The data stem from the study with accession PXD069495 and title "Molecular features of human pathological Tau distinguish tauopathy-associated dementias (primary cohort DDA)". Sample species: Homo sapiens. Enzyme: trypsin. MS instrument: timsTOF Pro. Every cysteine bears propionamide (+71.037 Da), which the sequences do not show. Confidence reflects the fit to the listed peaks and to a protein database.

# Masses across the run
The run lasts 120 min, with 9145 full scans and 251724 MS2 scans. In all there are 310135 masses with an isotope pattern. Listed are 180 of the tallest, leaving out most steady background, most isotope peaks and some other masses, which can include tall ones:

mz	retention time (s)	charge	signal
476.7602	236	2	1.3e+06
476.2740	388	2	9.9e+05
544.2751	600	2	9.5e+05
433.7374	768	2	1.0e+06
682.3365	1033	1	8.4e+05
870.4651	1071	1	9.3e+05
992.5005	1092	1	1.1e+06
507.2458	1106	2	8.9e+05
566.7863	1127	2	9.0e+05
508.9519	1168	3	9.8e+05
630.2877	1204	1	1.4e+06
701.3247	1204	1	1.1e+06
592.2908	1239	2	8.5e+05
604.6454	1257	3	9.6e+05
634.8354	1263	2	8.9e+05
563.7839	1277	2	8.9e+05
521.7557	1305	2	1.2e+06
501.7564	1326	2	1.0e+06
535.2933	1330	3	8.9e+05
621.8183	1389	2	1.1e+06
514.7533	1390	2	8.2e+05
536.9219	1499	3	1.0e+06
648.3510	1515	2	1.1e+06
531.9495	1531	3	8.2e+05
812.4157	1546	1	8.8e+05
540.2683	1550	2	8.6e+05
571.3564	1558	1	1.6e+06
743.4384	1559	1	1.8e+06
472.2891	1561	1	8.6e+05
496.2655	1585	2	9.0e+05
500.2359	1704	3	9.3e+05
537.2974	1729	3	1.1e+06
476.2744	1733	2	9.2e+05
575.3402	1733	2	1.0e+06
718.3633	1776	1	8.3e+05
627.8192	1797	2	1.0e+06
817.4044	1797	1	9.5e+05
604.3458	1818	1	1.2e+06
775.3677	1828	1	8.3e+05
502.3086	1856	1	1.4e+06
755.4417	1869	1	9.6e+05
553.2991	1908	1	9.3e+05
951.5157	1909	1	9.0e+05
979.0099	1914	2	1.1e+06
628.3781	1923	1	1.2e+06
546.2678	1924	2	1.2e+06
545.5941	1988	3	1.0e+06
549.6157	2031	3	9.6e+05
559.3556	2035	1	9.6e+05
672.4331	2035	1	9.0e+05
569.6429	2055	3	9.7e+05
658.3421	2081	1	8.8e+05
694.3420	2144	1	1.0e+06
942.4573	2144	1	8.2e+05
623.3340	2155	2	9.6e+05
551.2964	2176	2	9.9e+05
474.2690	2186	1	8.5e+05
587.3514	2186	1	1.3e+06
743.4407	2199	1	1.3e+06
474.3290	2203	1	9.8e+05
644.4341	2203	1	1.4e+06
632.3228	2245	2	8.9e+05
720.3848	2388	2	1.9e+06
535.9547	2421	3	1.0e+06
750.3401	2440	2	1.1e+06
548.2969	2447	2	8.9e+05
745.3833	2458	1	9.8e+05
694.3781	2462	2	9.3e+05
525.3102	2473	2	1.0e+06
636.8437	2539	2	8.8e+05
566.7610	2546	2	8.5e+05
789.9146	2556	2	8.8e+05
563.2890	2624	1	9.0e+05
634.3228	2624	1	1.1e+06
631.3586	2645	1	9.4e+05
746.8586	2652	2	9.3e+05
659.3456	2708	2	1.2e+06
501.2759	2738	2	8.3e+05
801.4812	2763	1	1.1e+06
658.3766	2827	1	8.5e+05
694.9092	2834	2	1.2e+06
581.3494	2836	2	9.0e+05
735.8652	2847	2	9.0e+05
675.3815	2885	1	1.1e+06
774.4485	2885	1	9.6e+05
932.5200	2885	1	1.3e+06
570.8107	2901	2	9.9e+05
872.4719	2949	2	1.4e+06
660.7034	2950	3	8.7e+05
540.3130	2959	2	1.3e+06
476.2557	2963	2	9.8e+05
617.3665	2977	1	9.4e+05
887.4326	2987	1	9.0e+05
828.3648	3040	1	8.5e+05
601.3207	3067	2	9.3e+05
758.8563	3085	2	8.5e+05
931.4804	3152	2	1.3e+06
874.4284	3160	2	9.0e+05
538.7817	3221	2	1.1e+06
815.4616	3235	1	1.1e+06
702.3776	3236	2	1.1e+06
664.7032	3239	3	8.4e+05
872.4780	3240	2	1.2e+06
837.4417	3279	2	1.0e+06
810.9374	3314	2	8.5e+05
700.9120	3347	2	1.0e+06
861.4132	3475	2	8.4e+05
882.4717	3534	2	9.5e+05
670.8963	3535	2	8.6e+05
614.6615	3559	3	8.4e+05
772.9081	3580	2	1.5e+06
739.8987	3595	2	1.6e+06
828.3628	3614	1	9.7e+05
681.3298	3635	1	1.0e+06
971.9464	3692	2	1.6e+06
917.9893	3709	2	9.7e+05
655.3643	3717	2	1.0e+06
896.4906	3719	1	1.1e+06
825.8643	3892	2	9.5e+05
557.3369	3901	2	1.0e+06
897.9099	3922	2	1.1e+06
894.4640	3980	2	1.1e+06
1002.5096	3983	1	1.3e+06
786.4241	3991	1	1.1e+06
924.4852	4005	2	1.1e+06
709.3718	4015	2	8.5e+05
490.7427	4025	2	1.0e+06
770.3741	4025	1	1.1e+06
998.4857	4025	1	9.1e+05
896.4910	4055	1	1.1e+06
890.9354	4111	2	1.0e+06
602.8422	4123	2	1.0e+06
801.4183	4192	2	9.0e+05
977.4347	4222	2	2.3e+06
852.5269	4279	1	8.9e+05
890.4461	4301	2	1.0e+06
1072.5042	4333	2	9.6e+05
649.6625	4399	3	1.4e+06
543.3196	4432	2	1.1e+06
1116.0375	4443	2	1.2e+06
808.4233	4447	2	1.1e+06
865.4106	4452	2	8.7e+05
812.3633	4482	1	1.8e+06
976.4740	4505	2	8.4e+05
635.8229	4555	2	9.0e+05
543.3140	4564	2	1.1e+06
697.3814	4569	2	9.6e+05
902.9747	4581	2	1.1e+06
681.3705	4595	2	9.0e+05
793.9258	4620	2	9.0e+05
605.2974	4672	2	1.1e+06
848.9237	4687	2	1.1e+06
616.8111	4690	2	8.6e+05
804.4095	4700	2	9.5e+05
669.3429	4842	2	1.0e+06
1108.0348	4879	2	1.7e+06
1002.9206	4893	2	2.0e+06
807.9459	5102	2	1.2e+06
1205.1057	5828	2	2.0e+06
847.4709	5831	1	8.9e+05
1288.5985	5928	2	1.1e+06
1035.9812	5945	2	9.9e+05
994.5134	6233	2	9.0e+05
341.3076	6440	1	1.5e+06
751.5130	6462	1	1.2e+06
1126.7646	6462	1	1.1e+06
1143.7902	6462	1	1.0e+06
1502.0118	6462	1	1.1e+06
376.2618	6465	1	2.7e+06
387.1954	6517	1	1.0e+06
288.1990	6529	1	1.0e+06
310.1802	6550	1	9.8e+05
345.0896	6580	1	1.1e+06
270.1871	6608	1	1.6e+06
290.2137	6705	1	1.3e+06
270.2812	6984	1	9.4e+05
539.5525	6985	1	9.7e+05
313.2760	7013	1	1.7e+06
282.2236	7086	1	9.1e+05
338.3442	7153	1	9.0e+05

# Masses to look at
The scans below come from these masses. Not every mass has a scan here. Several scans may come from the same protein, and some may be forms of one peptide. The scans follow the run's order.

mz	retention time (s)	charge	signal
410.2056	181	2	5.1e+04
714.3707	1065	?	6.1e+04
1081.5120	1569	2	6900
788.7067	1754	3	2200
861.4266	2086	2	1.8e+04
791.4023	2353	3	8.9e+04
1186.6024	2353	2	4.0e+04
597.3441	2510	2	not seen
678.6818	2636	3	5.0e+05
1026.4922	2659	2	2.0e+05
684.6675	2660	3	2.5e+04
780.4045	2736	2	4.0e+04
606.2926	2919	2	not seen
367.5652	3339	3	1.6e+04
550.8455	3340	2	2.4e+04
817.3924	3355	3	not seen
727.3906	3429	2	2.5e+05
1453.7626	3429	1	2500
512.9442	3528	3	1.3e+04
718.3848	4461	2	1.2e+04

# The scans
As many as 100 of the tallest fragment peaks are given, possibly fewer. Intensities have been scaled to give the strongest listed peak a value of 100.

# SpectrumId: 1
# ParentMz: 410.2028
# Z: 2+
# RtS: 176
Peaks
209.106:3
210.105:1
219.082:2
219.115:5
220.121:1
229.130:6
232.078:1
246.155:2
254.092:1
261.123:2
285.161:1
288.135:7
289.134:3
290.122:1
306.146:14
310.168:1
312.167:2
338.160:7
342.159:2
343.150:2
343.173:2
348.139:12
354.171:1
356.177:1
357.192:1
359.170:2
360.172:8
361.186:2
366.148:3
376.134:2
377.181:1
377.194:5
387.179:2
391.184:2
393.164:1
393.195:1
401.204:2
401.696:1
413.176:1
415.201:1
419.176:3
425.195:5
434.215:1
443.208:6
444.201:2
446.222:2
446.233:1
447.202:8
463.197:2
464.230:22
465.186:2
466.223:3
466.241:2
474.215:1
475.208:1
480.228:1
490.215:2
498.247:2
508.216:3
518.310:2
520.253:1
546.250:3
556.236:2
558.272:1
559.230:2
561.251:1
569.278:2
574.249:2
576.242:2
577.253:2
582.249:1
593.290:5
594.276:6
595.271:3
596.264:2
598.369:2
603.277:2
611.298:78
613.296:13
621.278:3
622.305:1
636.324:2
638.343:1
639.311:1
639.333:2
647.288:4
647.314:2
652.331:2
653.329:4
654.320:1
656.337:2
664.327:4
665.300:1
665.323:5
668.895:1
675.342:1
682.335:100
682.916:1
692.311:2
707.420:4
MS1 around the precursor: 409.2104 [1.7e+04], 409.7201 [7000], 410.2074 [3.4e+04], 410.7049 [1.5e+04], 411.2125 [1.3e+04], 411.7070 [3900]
Fragment matches: 246.155 = y2, 377.194 = y3, 464.230 = y4, 611.298 = y5, 682.335 = y6, 209.106 = b2, 356.177 = b3, 443.208 = b4, 574.249 = b5, 229.130 = y2-NH3, 360.172 = y3-NH3, 446.222 = y4-H2O, 447.202 = y4-NH3, 593.290 = y5-H2O, 594.276 = y5-NH3, 664.327 = y6-H2O, 665.300 = y6-NH3, 338.160 = b3-H2O, 425.195 = b4-H2O, 556.236 = b5-H2O, 546.250 = a5, 219.082 = int SM, 219.115 = int AF, 288.135 = int AFS-H2O, 306.146 = int AFS, 348.139 = int FSM-H2O, 366.148 = int FSM
Candidate sequences:
1. HAFSMAR: 98%
From: Synapsin-1 (SYN1, P17600)

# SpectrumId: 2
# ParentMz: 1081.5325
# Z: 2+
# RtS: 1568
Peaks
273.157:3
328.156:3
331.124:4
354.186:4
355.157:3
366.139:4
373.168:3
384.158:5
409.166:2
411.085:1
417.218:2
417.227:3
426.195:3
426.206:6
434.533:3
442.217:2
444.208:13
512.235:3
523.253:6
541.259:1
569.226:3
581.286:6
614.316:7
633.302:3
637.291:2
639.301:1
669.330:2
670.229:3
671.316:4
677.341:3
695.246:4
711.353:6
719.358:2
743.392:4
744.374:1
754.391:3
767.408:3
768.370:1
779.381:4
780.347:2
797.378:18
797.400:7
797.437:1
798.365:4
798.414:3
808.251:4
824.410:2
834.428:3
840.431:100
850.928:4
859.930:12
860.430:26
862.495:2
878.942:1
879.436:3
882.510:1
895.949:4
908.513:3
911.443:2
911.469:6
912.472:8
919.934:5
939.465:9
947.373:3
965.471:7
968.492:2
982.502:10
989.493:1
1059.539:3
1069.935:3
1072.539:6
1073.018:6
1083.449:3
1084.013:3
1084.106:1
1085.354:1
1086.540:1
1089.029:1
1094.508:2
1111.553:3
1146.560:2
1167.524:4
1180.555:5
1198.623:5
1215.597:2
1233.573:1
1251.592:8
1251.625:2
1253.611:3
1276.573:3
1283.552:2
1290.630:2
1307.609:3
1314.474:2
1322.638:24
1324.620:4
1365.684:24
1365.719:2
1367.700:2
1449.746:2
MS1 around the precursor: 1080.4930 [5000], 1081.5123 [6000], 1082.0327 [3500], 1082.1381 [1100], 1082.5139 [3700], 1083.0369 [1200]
Fragment matches: 417.218 = y4, 840.431 = y8, 911.469 = y9, 982.502 = y10, 1365.684 = y14, 859.930 = y17++, 989.493 = y20++, 373.168 = b4, 444.208 = b5, 541.259 = b6, 669.330 = b7, 797.378 = b8, 965.471 = b10, 1180.555 = b12, 1251.592 = b13, 1322.638 = b14, 850.928 = y17-H2O++, 355.157 = b4-H2O, 426.195 = b5-H2O, 523.253 = b6-H2O, 780.347 = b8-NH3, 1233.573 = b13-H2O, 1072.539 = precursor-H2O++, 1073.018 = precursor-NH3++
Candidate sequences:
1. SPTSAPQQPASQAAPPTQGQGR: 98%
From: Synapsin-1 (SYN1, P17600)

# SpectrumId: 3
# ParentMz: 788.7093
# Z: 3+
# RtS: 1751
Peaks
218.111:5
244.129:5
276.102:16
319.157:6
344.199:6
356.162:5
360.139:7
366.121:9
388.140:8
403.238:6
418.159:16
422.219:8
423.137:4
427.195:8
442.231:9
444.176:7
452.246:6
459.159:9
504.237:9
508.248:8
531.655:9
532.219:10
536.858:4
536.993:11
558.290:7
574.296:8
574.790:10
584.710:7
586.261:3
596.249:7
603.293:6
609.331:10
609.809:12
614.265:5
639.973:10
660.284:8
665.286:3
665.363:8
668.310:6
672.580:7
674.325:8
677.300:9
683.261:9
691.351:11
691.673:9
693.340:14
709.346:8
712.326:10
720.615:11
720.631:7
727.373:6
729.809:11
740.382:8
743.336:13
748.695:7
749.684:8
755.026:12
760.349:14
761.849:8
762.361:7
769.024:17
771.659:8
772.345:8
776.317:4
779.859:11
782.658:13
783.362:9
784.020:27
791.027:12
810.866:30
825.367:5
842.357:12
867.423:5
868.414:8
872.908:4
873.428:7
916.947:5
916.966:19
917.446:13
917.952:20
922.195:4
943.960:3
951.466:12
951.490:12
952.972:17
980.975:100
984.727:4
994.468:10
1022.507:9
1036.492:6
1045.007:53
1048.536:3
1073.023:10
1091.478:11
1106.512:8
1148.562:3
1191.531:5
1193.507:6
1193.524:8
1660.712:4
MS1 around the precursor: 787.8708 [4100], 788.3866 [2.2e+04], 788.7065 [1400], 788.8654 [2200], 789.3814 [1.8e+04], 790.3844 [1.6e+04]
Fragment matches: 760.349 = y13++, 810.866 = y14++, 867.423 = y15++, 916.947 = y16++, 980.975 = y18++, 1045.007 = y19++, 755.026 = y20+++, 276.102 = b2, 532.219 = b5, 508.248 = y9-NH3++, 943.960 = y17-NH3++, 1036.492 = y19-NH3++, 614.265 = b6-NH3
Candidate sequences:
1. TCQGAVITGQQCEGTGEEVRR: 90%
From: Adhesion G protein-coupled receptor B3 (ADGRB3, O60242)

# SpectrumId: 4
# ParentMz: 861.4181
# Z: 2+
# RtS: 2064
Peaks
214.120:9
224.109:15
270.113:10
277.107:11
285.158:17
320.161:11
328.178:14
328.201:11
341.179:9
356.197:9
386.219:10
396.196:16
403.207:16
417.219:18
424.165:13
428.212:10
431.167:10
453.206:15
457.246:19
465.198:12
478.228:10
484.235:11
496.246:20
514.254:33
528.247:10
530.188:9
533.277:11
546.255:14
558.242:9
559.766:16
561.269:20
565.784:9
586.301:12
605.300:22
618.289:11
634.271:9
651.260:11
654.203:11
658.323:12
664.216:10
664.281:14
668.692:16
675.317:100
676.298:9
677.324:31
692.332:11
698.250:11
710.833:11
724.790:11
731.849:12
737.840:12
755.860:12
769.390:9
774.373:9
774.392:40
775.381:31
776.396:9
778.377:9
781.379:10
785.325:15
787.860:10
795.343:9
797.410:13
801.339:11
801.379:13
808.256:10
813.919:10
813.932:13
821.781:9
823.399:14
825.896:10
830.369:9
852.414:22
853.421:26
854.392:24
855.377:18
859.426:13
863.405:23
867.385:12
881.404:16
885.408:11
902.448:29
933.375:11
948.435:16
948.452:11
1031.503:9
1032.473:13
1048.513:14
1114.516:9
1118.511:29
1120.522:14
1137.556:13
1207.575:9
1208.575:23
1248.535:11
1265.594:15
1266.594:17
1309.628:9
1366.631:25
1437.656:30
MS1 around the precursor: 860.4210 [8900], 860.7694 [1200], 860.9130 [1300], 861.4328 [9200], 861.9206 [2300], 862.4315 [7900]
Fragment matches: 417.219 = y5, 561.269 = y7, 618.289 = y8, 675.317 = y9, 774.392 = y10, 902.448 = y11, 1031.503 = y12, 1118.511 = y13, 559.766 = y13++, 1265.594 = y14, 1366.631 = y15, 1437.656 = y16, 825.896 = y19++, 214.120 = b3, 285.158 = b4, 356.197 = b5, 457.246 = b6, 948.435 = b10, 885.408 = y11-NH3, 710.833 = y16-NH3++, 781.379 = y18-H2O++, 586.301 = b7-H2O, 328.201 = a5, 852.414 = precursor-H2O++, 320.161 = int ATF, 465.198 = int TFSE, 1266.594 = y14 isotope
Candidate sequences:
1. AAAAATFSEQVGGGSGGAGR: 99%
From: Synapsin-1 (SYN1, P17600)

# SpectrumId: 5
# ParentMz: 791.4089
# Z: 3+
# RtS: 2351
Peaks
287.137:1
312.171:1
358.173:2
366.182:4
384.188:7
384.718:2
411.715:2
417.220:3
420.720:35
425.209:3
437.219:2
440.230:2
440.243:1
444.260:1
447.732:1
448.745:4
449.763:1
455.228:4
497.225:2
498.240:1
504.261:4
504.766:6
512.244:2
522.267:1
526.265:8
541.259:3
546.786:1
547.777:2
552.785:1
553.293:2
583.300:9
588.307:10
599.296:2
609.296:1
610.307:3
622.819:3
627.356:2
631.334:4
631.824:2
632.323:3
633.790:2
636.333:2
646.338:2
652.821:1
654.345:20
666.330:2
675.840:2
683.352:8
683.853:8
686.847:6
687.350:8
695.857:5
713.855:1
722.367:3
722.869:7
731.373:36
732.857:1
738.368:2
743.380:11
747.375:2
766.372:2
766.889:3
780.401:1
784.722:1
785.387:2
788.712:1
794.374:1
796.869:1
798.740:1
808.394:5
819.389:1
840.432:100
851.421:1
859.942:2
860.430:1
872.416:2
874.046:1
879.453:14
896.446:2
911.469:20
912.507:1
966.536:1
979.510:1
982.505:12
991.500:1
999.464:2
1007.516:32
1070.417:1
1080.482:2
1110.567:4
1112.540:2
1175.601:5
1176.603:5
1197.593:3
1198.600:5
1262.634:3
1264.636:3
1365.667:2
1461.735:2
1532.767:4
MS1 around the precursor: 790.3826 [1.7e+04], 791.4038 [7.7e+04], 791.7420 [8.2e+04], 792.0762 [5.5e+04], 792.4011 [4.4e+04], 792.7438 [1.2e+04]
Compared with scan 2, this peptide measures about 210.15 Da heavier. The peaks in common include that scan's y4, y8, y9, y10, y14 and y17++. Moved by the same mass: that scan's b8 to 1007.516 (b10 here), b10 to 1175.601 (b12 here), b13 to 1461.735 (b15 here), b14 to 1532.767 (b16 here).
Fragment matches: 417.220 = y4, 743.380 = y7, 840.432 = y8, 420.720 = y8++, 911.469 = y9, 982.505 = y10, 1110.567 = y11, 1197.593 = y12, 599.296 = y12++, 1365.667 = y14, 683.352 = y14++, 747.375 = y15++, 859.942 = y17++, 583.300 = b6, 654.345 = b7, 879.453 = b9, 1007.516 = b10, 1175.601 = b12, 1262.634 = b13, 1461.735 = b15, 1532.767 = b16, 411.715 = y8-H2O++, 447.732 = y9-NH3++, 546.786 = y11-H2O++, 738.368 = y15-H2O++, 851.421 = y17-NH3++, 636.333 = b7-H2O, 287.137 = int ASQ, 358.173 = int ASQA, 384.188 = int SAPQ, 455.228 = int PASQA, 512.244 = int PTQGQ, 522.267 = int PQQPA, 526.265 = int PASQAA, 541.259 = int PSPTSA, 609.296 = int PQQPAS, 683.853 = y14++ isotope, 1176.603 = b12 isotope
Candidate sequences:
1. LPSPTSAPQQPASQAAPPTQGQGR: 90%
2. PLSPTSAPQQPASQAAPPTQGQGR: 5%
The order of two neighbouring residues is in doubt.
From: Synapsin-1 (SYN1, P17600)

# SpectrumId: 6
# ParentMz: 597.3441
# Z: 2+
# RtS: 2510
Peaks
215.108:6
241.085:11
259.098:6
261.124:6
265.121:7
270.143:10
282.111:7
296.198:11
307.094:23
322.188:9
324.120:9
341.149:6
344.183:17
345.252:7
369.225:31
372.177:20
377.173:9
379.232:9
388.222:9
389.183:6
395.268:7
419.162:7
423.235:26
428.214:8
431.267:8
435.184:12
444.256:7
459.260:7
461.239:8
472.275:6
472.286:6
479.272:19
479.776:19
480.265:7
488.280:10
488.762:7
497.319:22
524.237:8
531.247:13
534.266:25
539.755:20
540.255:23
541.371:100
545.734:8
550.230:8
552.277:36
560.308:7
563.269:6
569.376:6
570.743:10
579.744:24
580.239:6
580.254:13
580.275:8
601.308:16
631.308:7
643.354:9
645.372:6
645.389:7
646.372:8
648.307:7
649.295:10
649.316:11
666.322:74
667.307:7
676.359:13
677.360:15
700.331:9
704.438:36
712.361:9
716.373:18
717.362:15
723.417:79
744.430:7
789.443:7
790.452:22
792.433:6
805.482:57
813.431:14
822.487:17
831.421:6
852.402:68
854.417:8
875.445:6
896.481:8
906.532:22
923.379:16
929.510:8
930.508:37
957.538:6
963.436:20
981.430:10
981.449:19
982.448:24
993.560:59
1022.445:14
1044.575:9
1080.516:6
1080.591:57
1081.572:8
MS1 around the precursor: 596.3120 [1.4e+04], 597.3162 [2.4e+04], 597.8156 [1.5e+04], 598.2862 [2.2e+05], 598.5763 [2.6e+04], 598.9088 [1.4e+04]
Fragment matches: 345.252 = y3, 541.371 = y5, 704.438 = y6, 805.482 = y7, 906.532 = y8, 993.560 = y9, 1080.591 = y10, 488.280 = y9-H2O++, 270.143 = b3-H2O, 831.421 = b8-H2O, 930.508 = b9-H2O, 296.198 = int PVV, 395.268 = int PVVV, 459.260 = int YPVV, 461.239 = int TYPV
Candidate sequences:
1. LSSTTYPVVVK: 99%
From: Synapsin-1 (SYN1, P17600)

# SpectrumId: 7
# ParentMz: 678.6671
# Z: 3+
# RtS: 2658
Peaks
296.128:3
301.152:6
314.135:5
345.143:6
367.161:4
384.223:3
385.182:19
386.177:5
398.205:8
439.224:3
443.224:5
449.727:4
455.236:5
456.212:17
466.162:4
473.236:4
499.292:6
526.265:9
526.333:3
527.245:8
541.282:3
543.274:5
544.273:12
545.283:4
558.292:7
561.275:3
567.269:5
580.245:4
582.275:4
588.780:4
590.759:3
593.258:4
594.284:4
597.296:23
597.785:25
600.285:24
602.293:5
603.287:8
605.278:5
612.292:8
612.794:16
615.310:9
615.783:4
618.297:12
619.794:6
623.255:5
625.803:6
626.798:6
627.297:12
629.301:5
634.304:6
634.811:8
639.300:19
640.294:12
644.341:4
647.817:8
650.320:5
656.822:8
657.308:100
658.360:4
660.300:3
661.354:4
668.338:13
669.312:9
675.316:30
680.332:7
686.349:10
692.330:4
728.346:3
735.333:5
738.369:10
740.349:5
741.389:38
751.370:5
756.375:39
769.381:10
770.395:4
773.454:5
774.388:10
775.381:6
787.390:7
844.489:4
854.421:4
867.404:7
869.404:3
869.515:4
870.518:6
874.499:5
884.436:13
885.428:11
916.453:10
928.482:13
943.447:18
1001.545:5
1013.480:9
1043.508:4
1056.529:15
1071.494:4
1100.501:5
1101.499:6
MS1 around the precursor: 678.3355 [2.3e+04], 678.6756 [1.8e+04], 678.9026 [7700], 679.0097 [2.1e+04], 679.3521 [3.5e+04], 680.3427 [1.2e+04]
Fragment matches: 600.285 = y8, 657.308 = y9, 756.375 = y10, 884.436 = y11, 1013.480 = y12, 1100.501 = y13, 602.293 = y21+++, 473.236 = b5, 544.273 = b6, 615.310 = b7, 686.349 = b8, 787.390 = b9, 582.275 = y8-H2O, 639.300 = y9-H2O, 738.369 = y10-H2O, 867.404 = y11-NH3, 615.783 = y14-NH3++, 314.135 = b3-NH3, 456.212 = b5-NH3, 526.265 = b6-H2O, 527.245 = b6-NH3, 597.296 = b7-H2O, 668.338 = b8-H2O, 769.381 = b9-H2O, 916.453 = b10-H2O, 345.143 = int SEQ, 1101.499 = y13 isotope
Candidate sequences:
1. QTTAAAAATFSEQVGGGS[-18.0106]GGAGR: 80%
From: Synapsin-1 (SYN1, P17600), if the peptide is right

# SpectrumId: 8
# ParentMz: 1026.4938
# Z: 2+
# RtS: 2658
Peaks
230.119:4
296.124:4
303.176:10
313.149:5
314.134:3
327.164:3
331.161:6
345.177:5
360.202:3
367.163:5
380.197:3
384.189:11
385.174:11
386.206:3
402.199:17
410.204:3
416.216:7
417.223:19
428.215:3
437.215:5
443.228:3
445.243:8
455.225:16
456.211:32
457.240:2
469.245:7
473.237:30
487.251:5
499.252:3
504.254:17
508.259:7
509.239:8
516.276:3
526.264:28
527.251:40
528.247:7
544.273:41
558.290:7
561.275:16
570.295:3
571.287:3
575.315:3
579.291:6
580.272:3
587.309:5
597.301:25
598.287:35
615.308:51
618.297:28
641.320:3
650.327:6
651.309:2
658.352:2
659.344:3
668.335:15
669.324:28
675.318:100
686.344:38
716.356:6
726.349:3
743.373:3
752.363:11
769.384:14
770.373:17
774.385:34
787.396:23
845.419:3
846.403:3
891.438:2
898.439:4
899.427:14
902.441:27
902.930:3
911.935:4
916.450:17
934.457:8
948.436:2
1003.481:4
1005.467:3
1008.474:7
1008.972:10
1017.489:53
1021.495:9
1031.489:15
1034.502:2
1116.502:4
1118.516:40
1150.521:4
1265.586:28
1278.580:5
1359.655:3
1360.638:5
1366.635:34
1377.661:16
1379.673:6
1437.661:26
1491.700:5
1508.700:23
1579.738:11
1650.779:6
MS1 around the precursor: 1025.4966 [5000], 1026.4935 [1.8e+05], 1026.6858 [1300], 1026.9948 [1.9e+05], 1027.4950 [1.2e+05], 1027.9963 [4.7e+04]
Compared with scan 4, the neutral mass is about 330.15 Da heavier. Shared peaks include scan 4's y9, y10, y11, y12, y13, y14, y15 and y16. Shifted by that mass: that scan's b3 to 544.273 (b6 here), b4 to 615.308 (b7 here), b5 to 686.344 (b8 here), b6 to 787.396 (b9 here), b10 to 1278.580 (b13 here).
Fragment matches: 303.176 = y3, 360.202 = y4, 417.223 = y5, 504.254 = y6, 561.275 = y7, 618.297 = y8, 675.318 = y9, 774.385 = y10, 902.441 = y11, 1031.489 = y12, 1118.516 = y13, 1265.586 = y14, 1366.635 = y15, 1437.661 = y16, 1508.700 = y17, 1579.738 = y18, 1650.779 = y19, 911.935 = y21++, 331.161 = b3, 402.199 = b4, 473.237 = b5, 544.273 = b6, 615.308 = b7, 686.344 = b8, 787.396 = b9, 934.457 = b10, 1021.495 = b11, 1150.521 = b12, 1278.580 = b13, 1377.661 = b14, 1491.700 = b16, 902.930 = y21-H2O++, 313.149 = b3-H2O, 314.134 = b3-NH3, 384.189 = b4-H2O, 385.174 = b4-NH3, 455.225 = b5-H2O, 456.211 = b5-NH3, 526.264 = b6-H2O, 527.251 = b6-NH3, 597.301 = b7-H2O, 598.287 = b7-NH3, 668.335 = b8-H2O, 669.324 = b8-NH3, 769.384 = b9-H2O, 770.373 = b9-NH3, 916.450 = b10-H2O, 1003.481 = b11-H2O, 1359.655 = b14-H2O, 1360.638 = b14-NH3, 516.276 = a6, 587.309 = a7, 658.352 = a8, 1017.489 = precursor-H2O++, 345.177 = int TTAA
Candidate sequences:
1. QTTAAAAATFSEQVGGGSGGAGR: 99%
From: Synapsin-1 (SYN1, P17600)

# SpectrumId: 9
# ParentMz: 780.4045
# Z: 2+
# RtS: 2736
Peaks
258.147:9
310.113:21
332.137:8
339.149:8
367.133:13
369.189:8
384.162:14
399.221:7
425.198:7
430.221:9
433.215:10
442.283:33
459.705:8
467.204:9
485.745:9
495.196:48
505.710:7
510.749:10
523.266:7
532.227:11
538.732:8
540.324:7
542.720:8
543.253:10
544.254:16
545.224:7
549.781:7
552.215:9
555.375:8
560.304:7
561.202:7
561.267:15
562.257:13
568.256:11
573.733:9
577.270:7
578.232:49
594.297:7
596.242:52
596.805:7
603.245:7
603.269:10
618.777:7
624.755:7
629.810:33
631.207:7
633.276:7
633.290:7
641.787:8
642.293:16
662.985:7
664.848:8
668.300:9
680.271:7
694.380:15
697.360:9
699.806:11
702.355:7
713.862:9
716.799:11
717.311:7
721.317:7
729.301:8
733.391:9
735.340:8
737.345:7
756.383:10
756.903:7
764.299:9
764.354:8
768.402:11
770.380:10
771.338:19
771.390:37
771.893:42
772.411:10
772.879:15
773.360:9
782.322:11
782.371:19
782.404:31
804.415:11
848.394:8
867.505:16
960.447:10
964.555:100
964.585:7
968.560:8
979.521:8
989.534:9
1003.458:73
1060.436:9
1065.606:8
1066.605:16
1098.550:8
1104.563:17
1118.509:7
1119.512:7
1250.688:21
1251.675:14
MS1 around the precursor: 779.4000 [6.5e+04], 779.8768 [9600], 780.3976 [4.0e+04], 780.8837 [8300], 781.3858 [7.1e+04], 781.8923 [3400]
Fragment matches: 442.283 = y4, 867.505 = y9, 964.555 = y10, 1065.606 = y11, 1250.688 = y13, 694.380 = y14++, 310.113 = b3, 367.133 = b4, 495.196 = b5, 596.242 = b6, 1118.509 = b12, 578.232 = b6-H2O, 771.390 = precursor-H2O++, 771.893 = precursor-NH3++, 1119.512 = b12 isotope
Candidate sequences:
1. GS[+27.9949]HGQTPSPGALPLGR: 25%
2. [+27.9949]-GSHGQTPSPGALPLGR: 15%
The site of the modification is ambiguous.
From: Synapsin-1 (SYN1, P17600), if the peptide is right

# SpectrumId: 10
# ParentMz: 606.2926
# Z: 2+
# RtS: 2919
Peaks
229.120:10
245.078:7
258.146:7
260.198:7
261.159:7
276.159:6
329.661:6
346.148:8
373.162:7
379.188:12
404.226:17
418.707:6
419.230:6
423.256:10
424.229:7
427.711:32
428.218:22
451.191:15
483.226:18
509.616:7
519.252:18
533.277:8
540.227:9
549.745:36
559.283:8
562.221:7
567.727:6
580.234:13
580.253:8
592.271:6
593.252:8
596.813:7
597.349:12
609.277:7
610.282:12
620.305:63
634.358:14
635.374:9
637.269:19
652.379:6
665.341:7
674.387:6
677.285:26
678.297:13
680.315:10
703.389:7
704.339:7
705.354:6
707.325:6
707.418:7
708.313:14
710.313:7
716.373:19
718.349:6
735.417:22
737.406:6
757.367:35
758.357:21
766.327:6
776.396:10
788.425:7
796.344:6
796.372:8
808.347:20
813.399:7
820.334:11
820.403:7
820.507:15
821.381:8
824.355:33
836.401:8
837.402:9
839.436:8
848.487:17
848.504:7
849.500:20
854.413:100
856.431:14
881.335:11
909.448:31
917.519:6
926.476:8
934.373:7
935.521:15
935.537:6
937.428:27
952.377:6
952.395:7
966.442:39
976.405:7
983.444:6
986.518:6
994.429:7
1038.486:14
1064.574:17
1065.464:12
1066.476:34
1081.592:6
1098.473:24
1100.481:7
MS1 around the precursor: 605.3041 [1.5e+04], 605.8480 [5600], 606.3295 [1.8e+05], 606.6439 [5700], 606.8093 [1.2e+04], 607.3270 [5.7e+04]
Fragment matches: 404.226 = y3, 519.252 = y4, 620.305 = y5, 757.367 = y6, 379.188 = y6++, 854.413 = y7, 427.711 = y7++, 983.444 = y8, 1098.473 = y9, 549.745 = y9++, 229.120 = b2, 592.271 = b5, 808.347 = b7, 994.429 = b8, 1065.464 = b9, 836.401 = y7-H2O, 837.402 = y7-NH3, 418.707 = y7-H2O++, 966.442 = y8-NH3, 483.226 = y8-H2O++, 976.405 = b8-H2O, 451.191 = int PHTD, 637.269 = int PHTDW, 708.313 = int PHTDWA
Candidate sequences:
1. IDEPHTDWAK: 99%
From: Synapsin-1 (SYN1, P17600)

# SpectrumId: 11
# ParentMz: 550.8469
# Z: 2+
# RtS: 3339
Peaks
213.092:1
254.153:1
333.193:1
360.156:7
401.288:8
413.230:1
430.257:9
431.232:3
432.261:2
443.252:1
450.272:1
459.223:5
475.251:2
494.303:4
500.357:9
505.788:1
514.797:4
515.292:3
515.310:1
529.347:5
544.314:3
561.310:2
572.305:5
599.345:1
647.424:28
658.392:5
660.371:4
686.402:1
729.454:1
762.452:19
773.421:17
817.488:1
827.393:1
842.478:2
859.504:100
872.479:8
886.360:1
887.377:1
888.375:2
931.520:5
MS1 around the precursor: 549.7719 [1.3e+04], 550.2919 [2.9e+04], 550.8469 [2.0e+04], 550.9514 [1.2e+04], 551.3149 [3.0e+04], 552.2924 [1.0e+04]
Fragment matches: 401.288 = y3, 500.357 = y4, 647.424 = y5, 762.452 = y6, 859.504 = y7, 430.257 = y7++, 494.303 = y8++, 842.478 = y7-NH3, 360.156 = int PDF, 459.223 = int PDFV, 572.305 = int PDFVL
Candidate sequences:
1. LKPDFVLIR: 99%
From: Synapsin-1 (SYN1, P17600)

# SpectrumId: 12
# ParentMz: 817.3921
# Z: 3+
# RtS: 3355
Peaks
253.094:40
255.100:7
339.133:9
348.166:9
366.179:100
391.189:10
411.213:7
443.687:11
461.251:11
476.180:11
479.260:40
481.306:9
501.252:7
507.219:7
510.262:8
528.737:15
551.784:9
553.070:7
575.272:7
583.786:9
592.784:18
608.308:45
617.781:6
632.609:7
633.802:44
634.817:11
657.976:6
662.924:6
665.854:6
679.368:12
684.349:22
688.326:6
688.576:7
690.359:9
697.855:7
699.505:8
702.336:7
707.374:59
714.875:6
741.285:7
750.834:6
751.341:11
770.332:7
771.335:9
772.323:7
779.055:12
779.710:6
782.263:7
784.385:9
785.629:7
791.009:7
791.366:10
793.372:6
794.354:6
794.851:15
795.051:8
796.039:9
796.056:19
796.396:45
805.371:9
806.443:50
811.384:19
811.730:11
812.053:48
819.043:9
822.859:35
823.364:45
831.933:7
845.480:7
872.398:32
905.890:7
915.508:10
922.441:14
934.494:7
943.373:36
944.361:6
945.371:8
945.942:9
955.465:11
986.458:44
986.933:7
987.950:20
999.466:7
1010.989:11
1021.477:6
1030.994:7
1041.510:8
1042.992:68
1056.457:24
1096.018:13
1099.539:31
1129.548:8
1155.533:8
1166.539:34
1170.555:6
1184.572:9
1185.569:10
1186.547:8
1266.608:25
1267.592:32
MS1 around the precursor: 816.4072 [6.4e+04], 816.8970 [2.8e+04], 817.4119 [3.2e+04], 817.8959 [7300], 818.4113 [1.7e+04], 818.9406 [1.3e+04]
Fragment matches: 391.189 = y3, 771.335 = y6, 443.687 = y7++, 943.373 = y8, 1056.457 = y9, 528.737 = y9++, 1266.608 = y11, 633.802 = y11++, 750.834 = y13++, 794.354 = y14++, 822.859 = y15++, 872.398 = y16++, 986.458 = y18++, 1042.992 = y19++, 1099.539 = y20++, 253.094 = b2, 366.179 = b3, 479.260 = b4, 608.308 = b5, 707.374 = b6, 806.443 = b7, 1184.572 = b11, 592.784 = b11++, 697.855 = b13++, 348.166 = b3-H2O, 461.251 = b4-H2O, 510.262 = b10-H2O++, 1166.539 = b11-H2O, 583.786 = b11-H2O++, 1021.477 = b19-H2O++, 796.056 = precursor-CH4SO+++, 811.384 = precursor-H2O+++, 751.341 = y13++ isotope, 796.396 = precursor-CH4SO+++ isotope, 823.364 = y15++ isotope, 1185.569 = b11 isotope
Candidate sequences:
1. DHIIEVVGSSM[+15.9949]PLIGDHQDEDK: 99%
From: Synapsin-1 (SYN1, P17600)

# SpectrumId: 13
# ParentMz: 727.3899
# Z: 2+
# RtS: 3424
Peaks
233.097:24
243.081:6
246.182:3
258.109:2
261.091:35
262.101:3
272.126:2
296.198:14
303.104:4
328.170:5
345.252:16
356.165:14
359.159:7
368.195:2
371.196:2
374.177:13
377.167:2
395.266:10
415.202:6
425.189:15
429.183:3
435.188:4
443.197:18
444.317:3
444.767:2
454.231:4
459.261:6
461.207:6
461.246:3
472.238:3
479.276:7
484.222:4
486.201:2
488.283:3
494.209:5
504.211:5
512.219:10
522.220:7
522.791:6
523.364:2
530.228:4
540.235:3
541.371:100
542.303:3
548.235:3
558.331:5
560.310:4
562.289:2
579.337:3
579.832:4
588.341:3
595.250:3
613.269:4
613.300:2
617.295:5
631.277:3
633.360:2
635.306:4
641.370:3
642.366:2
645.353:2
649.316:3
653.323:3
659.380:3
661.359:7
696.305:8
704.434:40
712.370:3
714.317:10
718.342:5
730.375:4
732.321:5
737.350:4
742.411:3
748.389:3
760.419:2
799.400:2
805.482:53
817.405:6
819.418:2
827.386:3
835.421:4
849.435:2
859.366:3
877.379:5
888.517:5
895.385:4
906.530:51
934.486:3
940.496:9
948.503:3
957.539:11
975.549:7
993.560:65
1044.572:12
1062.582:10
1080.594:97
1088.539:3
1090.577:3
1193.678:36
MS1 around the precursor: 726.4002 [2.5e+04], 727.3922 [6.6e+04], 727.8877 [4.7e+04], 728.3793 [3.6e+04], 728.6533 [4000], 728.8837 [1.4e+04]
Relative to scan 6, the neutral mass is about 260.09 Da heavier. Shared peaks include that scan's y3, y5, y6, y7, y8, y9 and y10.
Fragment matches: 246.182 = y2, 345.252 = y3, 444.317 = y4, 541.371 = y5, 704.434 = y6, 805.482 = y7, 906.530 = y8, 993.560 = y9, 1080.594 = y10, 1193.678 = y11, 261.091 = b2, 374.177 = b3, 461.207 = b4, 548.235 = b5, 888.517 = y8-H2O, 444.767 = y8-H2O++, 975.549 = y9-H2O, 488.283 = y9-H2O++, 1062.582 = y10-H2O, 588.341 = y11-H2O++, 243.081 = b2-H2O, 356.165 = b3-H2O, 443.197 = b4-H2O, 530.228 = b5-H2O, 631.277 = b6-H2O, 732.321 = b7-H2O, 895.385 = b8-H2O, 233.097 = a2, 296.198 = int PVV, 377.167 = int SSTT, 395.266 = int PVVV, 459.261 = int YPVV
Candidate sequences:
1. EMLSSTTYPVVVK: 99%
From: Synapsin-1 (SYN1, P17600)

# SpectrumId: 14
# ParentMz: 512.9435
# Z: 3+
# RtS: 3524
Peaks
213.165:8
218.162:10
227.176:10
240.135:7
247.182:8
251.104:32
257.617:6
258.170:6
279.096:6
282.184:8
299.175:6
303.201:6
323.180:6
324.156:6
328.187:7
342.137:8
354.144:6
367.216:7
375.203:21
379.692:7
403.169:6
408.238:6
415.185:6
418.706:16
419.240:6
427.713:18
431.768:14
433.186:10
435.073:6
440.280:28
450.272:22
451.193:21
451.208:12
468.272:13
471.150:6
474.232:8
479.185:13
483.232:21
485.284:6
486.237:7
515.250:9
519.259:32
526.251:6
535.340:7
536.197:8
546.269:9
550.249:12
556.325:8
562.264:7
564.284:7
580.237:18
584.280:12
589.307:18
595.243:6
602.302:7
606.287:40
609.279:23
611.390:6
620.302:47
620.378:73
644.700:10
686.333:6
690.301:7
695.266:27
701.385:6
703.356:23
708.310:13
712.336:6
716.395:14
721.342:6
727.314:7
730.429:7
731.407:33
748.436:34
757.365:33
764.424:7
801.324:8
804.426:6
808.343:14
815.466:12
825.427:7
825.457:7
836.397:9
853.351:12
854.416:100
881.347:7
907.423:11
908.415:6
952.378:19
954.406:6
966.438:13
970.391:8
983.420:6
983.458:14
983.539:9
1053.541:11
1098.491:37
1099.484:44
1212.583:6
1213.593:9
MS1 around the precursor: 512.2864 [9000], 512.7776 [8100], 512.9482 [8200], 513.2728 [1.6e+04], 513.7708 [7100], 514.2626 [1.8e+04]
Against scan 10, this peptide measures about 325.24 Da heavier. The peaks in common include that scan's y4, y5, y6, y7, y7++, y8 and y9.
Fragment matches: 519.259 = y4, 620.302 = y5, 757.365 = y6, 854.416 = y7, 427.713 = y7++, 983.458 = y8, 1098.491 = y9, 606.287 = y10++, 227.176 = b2, 602.302 = y5-H2O, 836.397 = y7-H2O, 418.706 = y7-H2O++, 966.438 = y8-NH3, 483.232 = y8-H2O++, 703.356 = y12-H2O++, 328.187 = int VID, 451.193 = int PHTD, 479.185 = int DEPH, 708.310 = int PHTDWA
Candidate sequences:
1. LLVIDEPHTDWAK: 99%
From: Synapsin-1 (SYN1, P17600)

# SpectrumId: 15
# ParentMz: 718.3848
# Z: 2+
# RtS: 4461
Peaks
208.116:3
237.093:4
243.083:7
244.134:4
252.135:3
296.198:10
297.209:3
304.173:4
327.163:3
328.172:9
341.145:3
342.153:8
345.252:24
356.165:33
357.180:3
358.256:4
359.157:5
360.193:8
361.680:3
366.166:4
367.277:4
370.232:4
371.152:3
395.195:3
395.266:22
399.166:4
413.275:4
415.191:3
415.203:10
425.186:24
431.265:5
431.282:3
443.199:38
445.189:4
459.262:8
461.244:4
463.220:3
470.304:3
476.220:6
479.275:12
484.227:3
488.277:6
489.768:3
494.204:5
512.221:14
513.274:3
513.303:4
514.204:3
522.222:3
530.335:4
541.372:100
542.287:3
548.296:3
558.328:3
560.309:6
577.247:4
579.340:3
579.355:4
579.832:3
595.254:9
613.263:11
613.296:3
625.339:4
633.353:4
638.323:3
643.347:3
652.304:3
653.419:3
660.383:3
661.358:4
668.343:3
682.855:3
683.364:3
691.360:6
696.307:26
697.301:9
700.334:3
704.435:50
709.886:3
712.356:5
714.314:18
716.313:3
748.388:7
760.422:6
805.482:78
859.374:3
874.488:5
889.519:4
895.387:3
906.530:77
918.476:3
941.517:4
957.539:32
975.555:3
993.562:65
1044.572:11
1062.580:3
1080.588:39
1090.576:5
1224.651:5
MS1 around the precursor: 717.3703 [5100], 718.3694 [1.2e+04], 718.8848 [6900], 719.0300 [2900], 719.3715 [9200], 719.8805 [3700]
Against scan 13, the neutral mass is about 18.01 Da lighter. The peaks in common include that scan's y3, y5, y6, y7, y8, y9 and y10. Moved by the same mass: scan 13's b2 to 243.083, b3 to 356.165, b4 to 443.199.
Fragment matches: 345.252 = y3, 541.372 = y5, 704.435 = y6, 805.482 = y7, 906.530 = y8, 993.562 = y9, 1080.588 = y10, 243.083 = b2, 356.165 = b3, 443.199 = b4, 895.387 = b8, 975.555 = y9-H2O, 488.277 = y9-H2O++, 1062.580 = y10-H2O, 425.186 = b4-H2O, 512.221 = b5-H2O, 613.263 = b6-H2O, 714.314 = b7-H2O, 328.172 = a3, 415.203 = a4, 296.198 = int PVV, 360.193 = int YPV, 366.166 = int TTY, 395.266 = int PVVV, 459.262 = int YPVV, 463.220 = int TTYP
Candidate sequences:
1. [-18.0106]-EMLSSTTYPVVVK: 75%
From: Synapsin-1 (SYN1, P17600), if the peptide is right

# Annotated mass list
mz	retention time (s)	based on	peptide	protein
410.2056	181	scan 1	HAFSMAR	SYN1
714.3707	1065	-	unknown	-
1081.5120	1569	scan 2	SPTSAPQQPASQAAPPTQGQGR	SYN1
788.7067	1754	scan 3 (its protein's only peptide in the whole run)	TCQGAVITGQQCEGTGEEVRR	ADGRB3 (rests on one peptide)
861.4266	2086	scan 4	AAAAATFSEQVGGGSGGAGR	SYN1
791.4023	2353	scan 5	LPSPTSAPQQPASQAAPPTQGQGR	SYN1
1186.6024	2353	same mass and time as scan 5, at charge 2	LPSPTSAPQQPASQAAPPTQGQGR	SYN1
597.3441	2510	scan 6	LSSTTYPVVVK	SYN1
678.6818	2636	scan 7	QTTAAAAATFSEQVGGGS[-18.0106]GGAGR (uncertain)	SYN1, if the peptide is right
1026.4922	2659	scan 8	QTTAAAAATFSEQVGGGSGGAGR	SYN1
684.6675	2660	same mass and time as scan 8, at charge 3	QTTAAAAATFSEQVGGGSGGAGR	SYN1
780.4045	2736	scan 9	GS[+27.9949]HGQTPSPGALPLGR (only a guess)	SYN1, if the peptide is right
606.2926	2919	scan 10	IDEPHTDWAK	SYN1
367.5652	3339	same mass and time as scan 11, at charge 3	LKPDFVLIR	SYN1
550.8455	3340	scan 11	LKPDFVLIR	SYN1
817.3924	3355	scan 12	DHIIEVVGSSM[+15.9949]PLIGDHQDEDK	SYN1
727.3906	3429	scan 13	EMLSSTTYPVVVK	SYN1
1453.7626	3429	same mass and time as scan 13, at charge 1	EMLSSTTYPVVVK	SYN1
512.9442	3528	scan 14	LLVIDEPHTDWAK	SYN1
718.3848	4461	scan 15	[-18.0106]-EMLSSTTYPVVVK (uncertain)	SYN1, if the peptide is right

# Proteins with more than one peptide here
- Scans 1, 2, 4, 5, 6, 8, 10, 11, 12, 13 and 14: 11 peptides of Synapsin-1 (SYN1, P17600). These scans cover residues 86-108, 116-128, 178-186, 188-194, 257-269, 382-403 and 508-531 of its 705 residues. Scans 7, 9 and 15 may belong here too.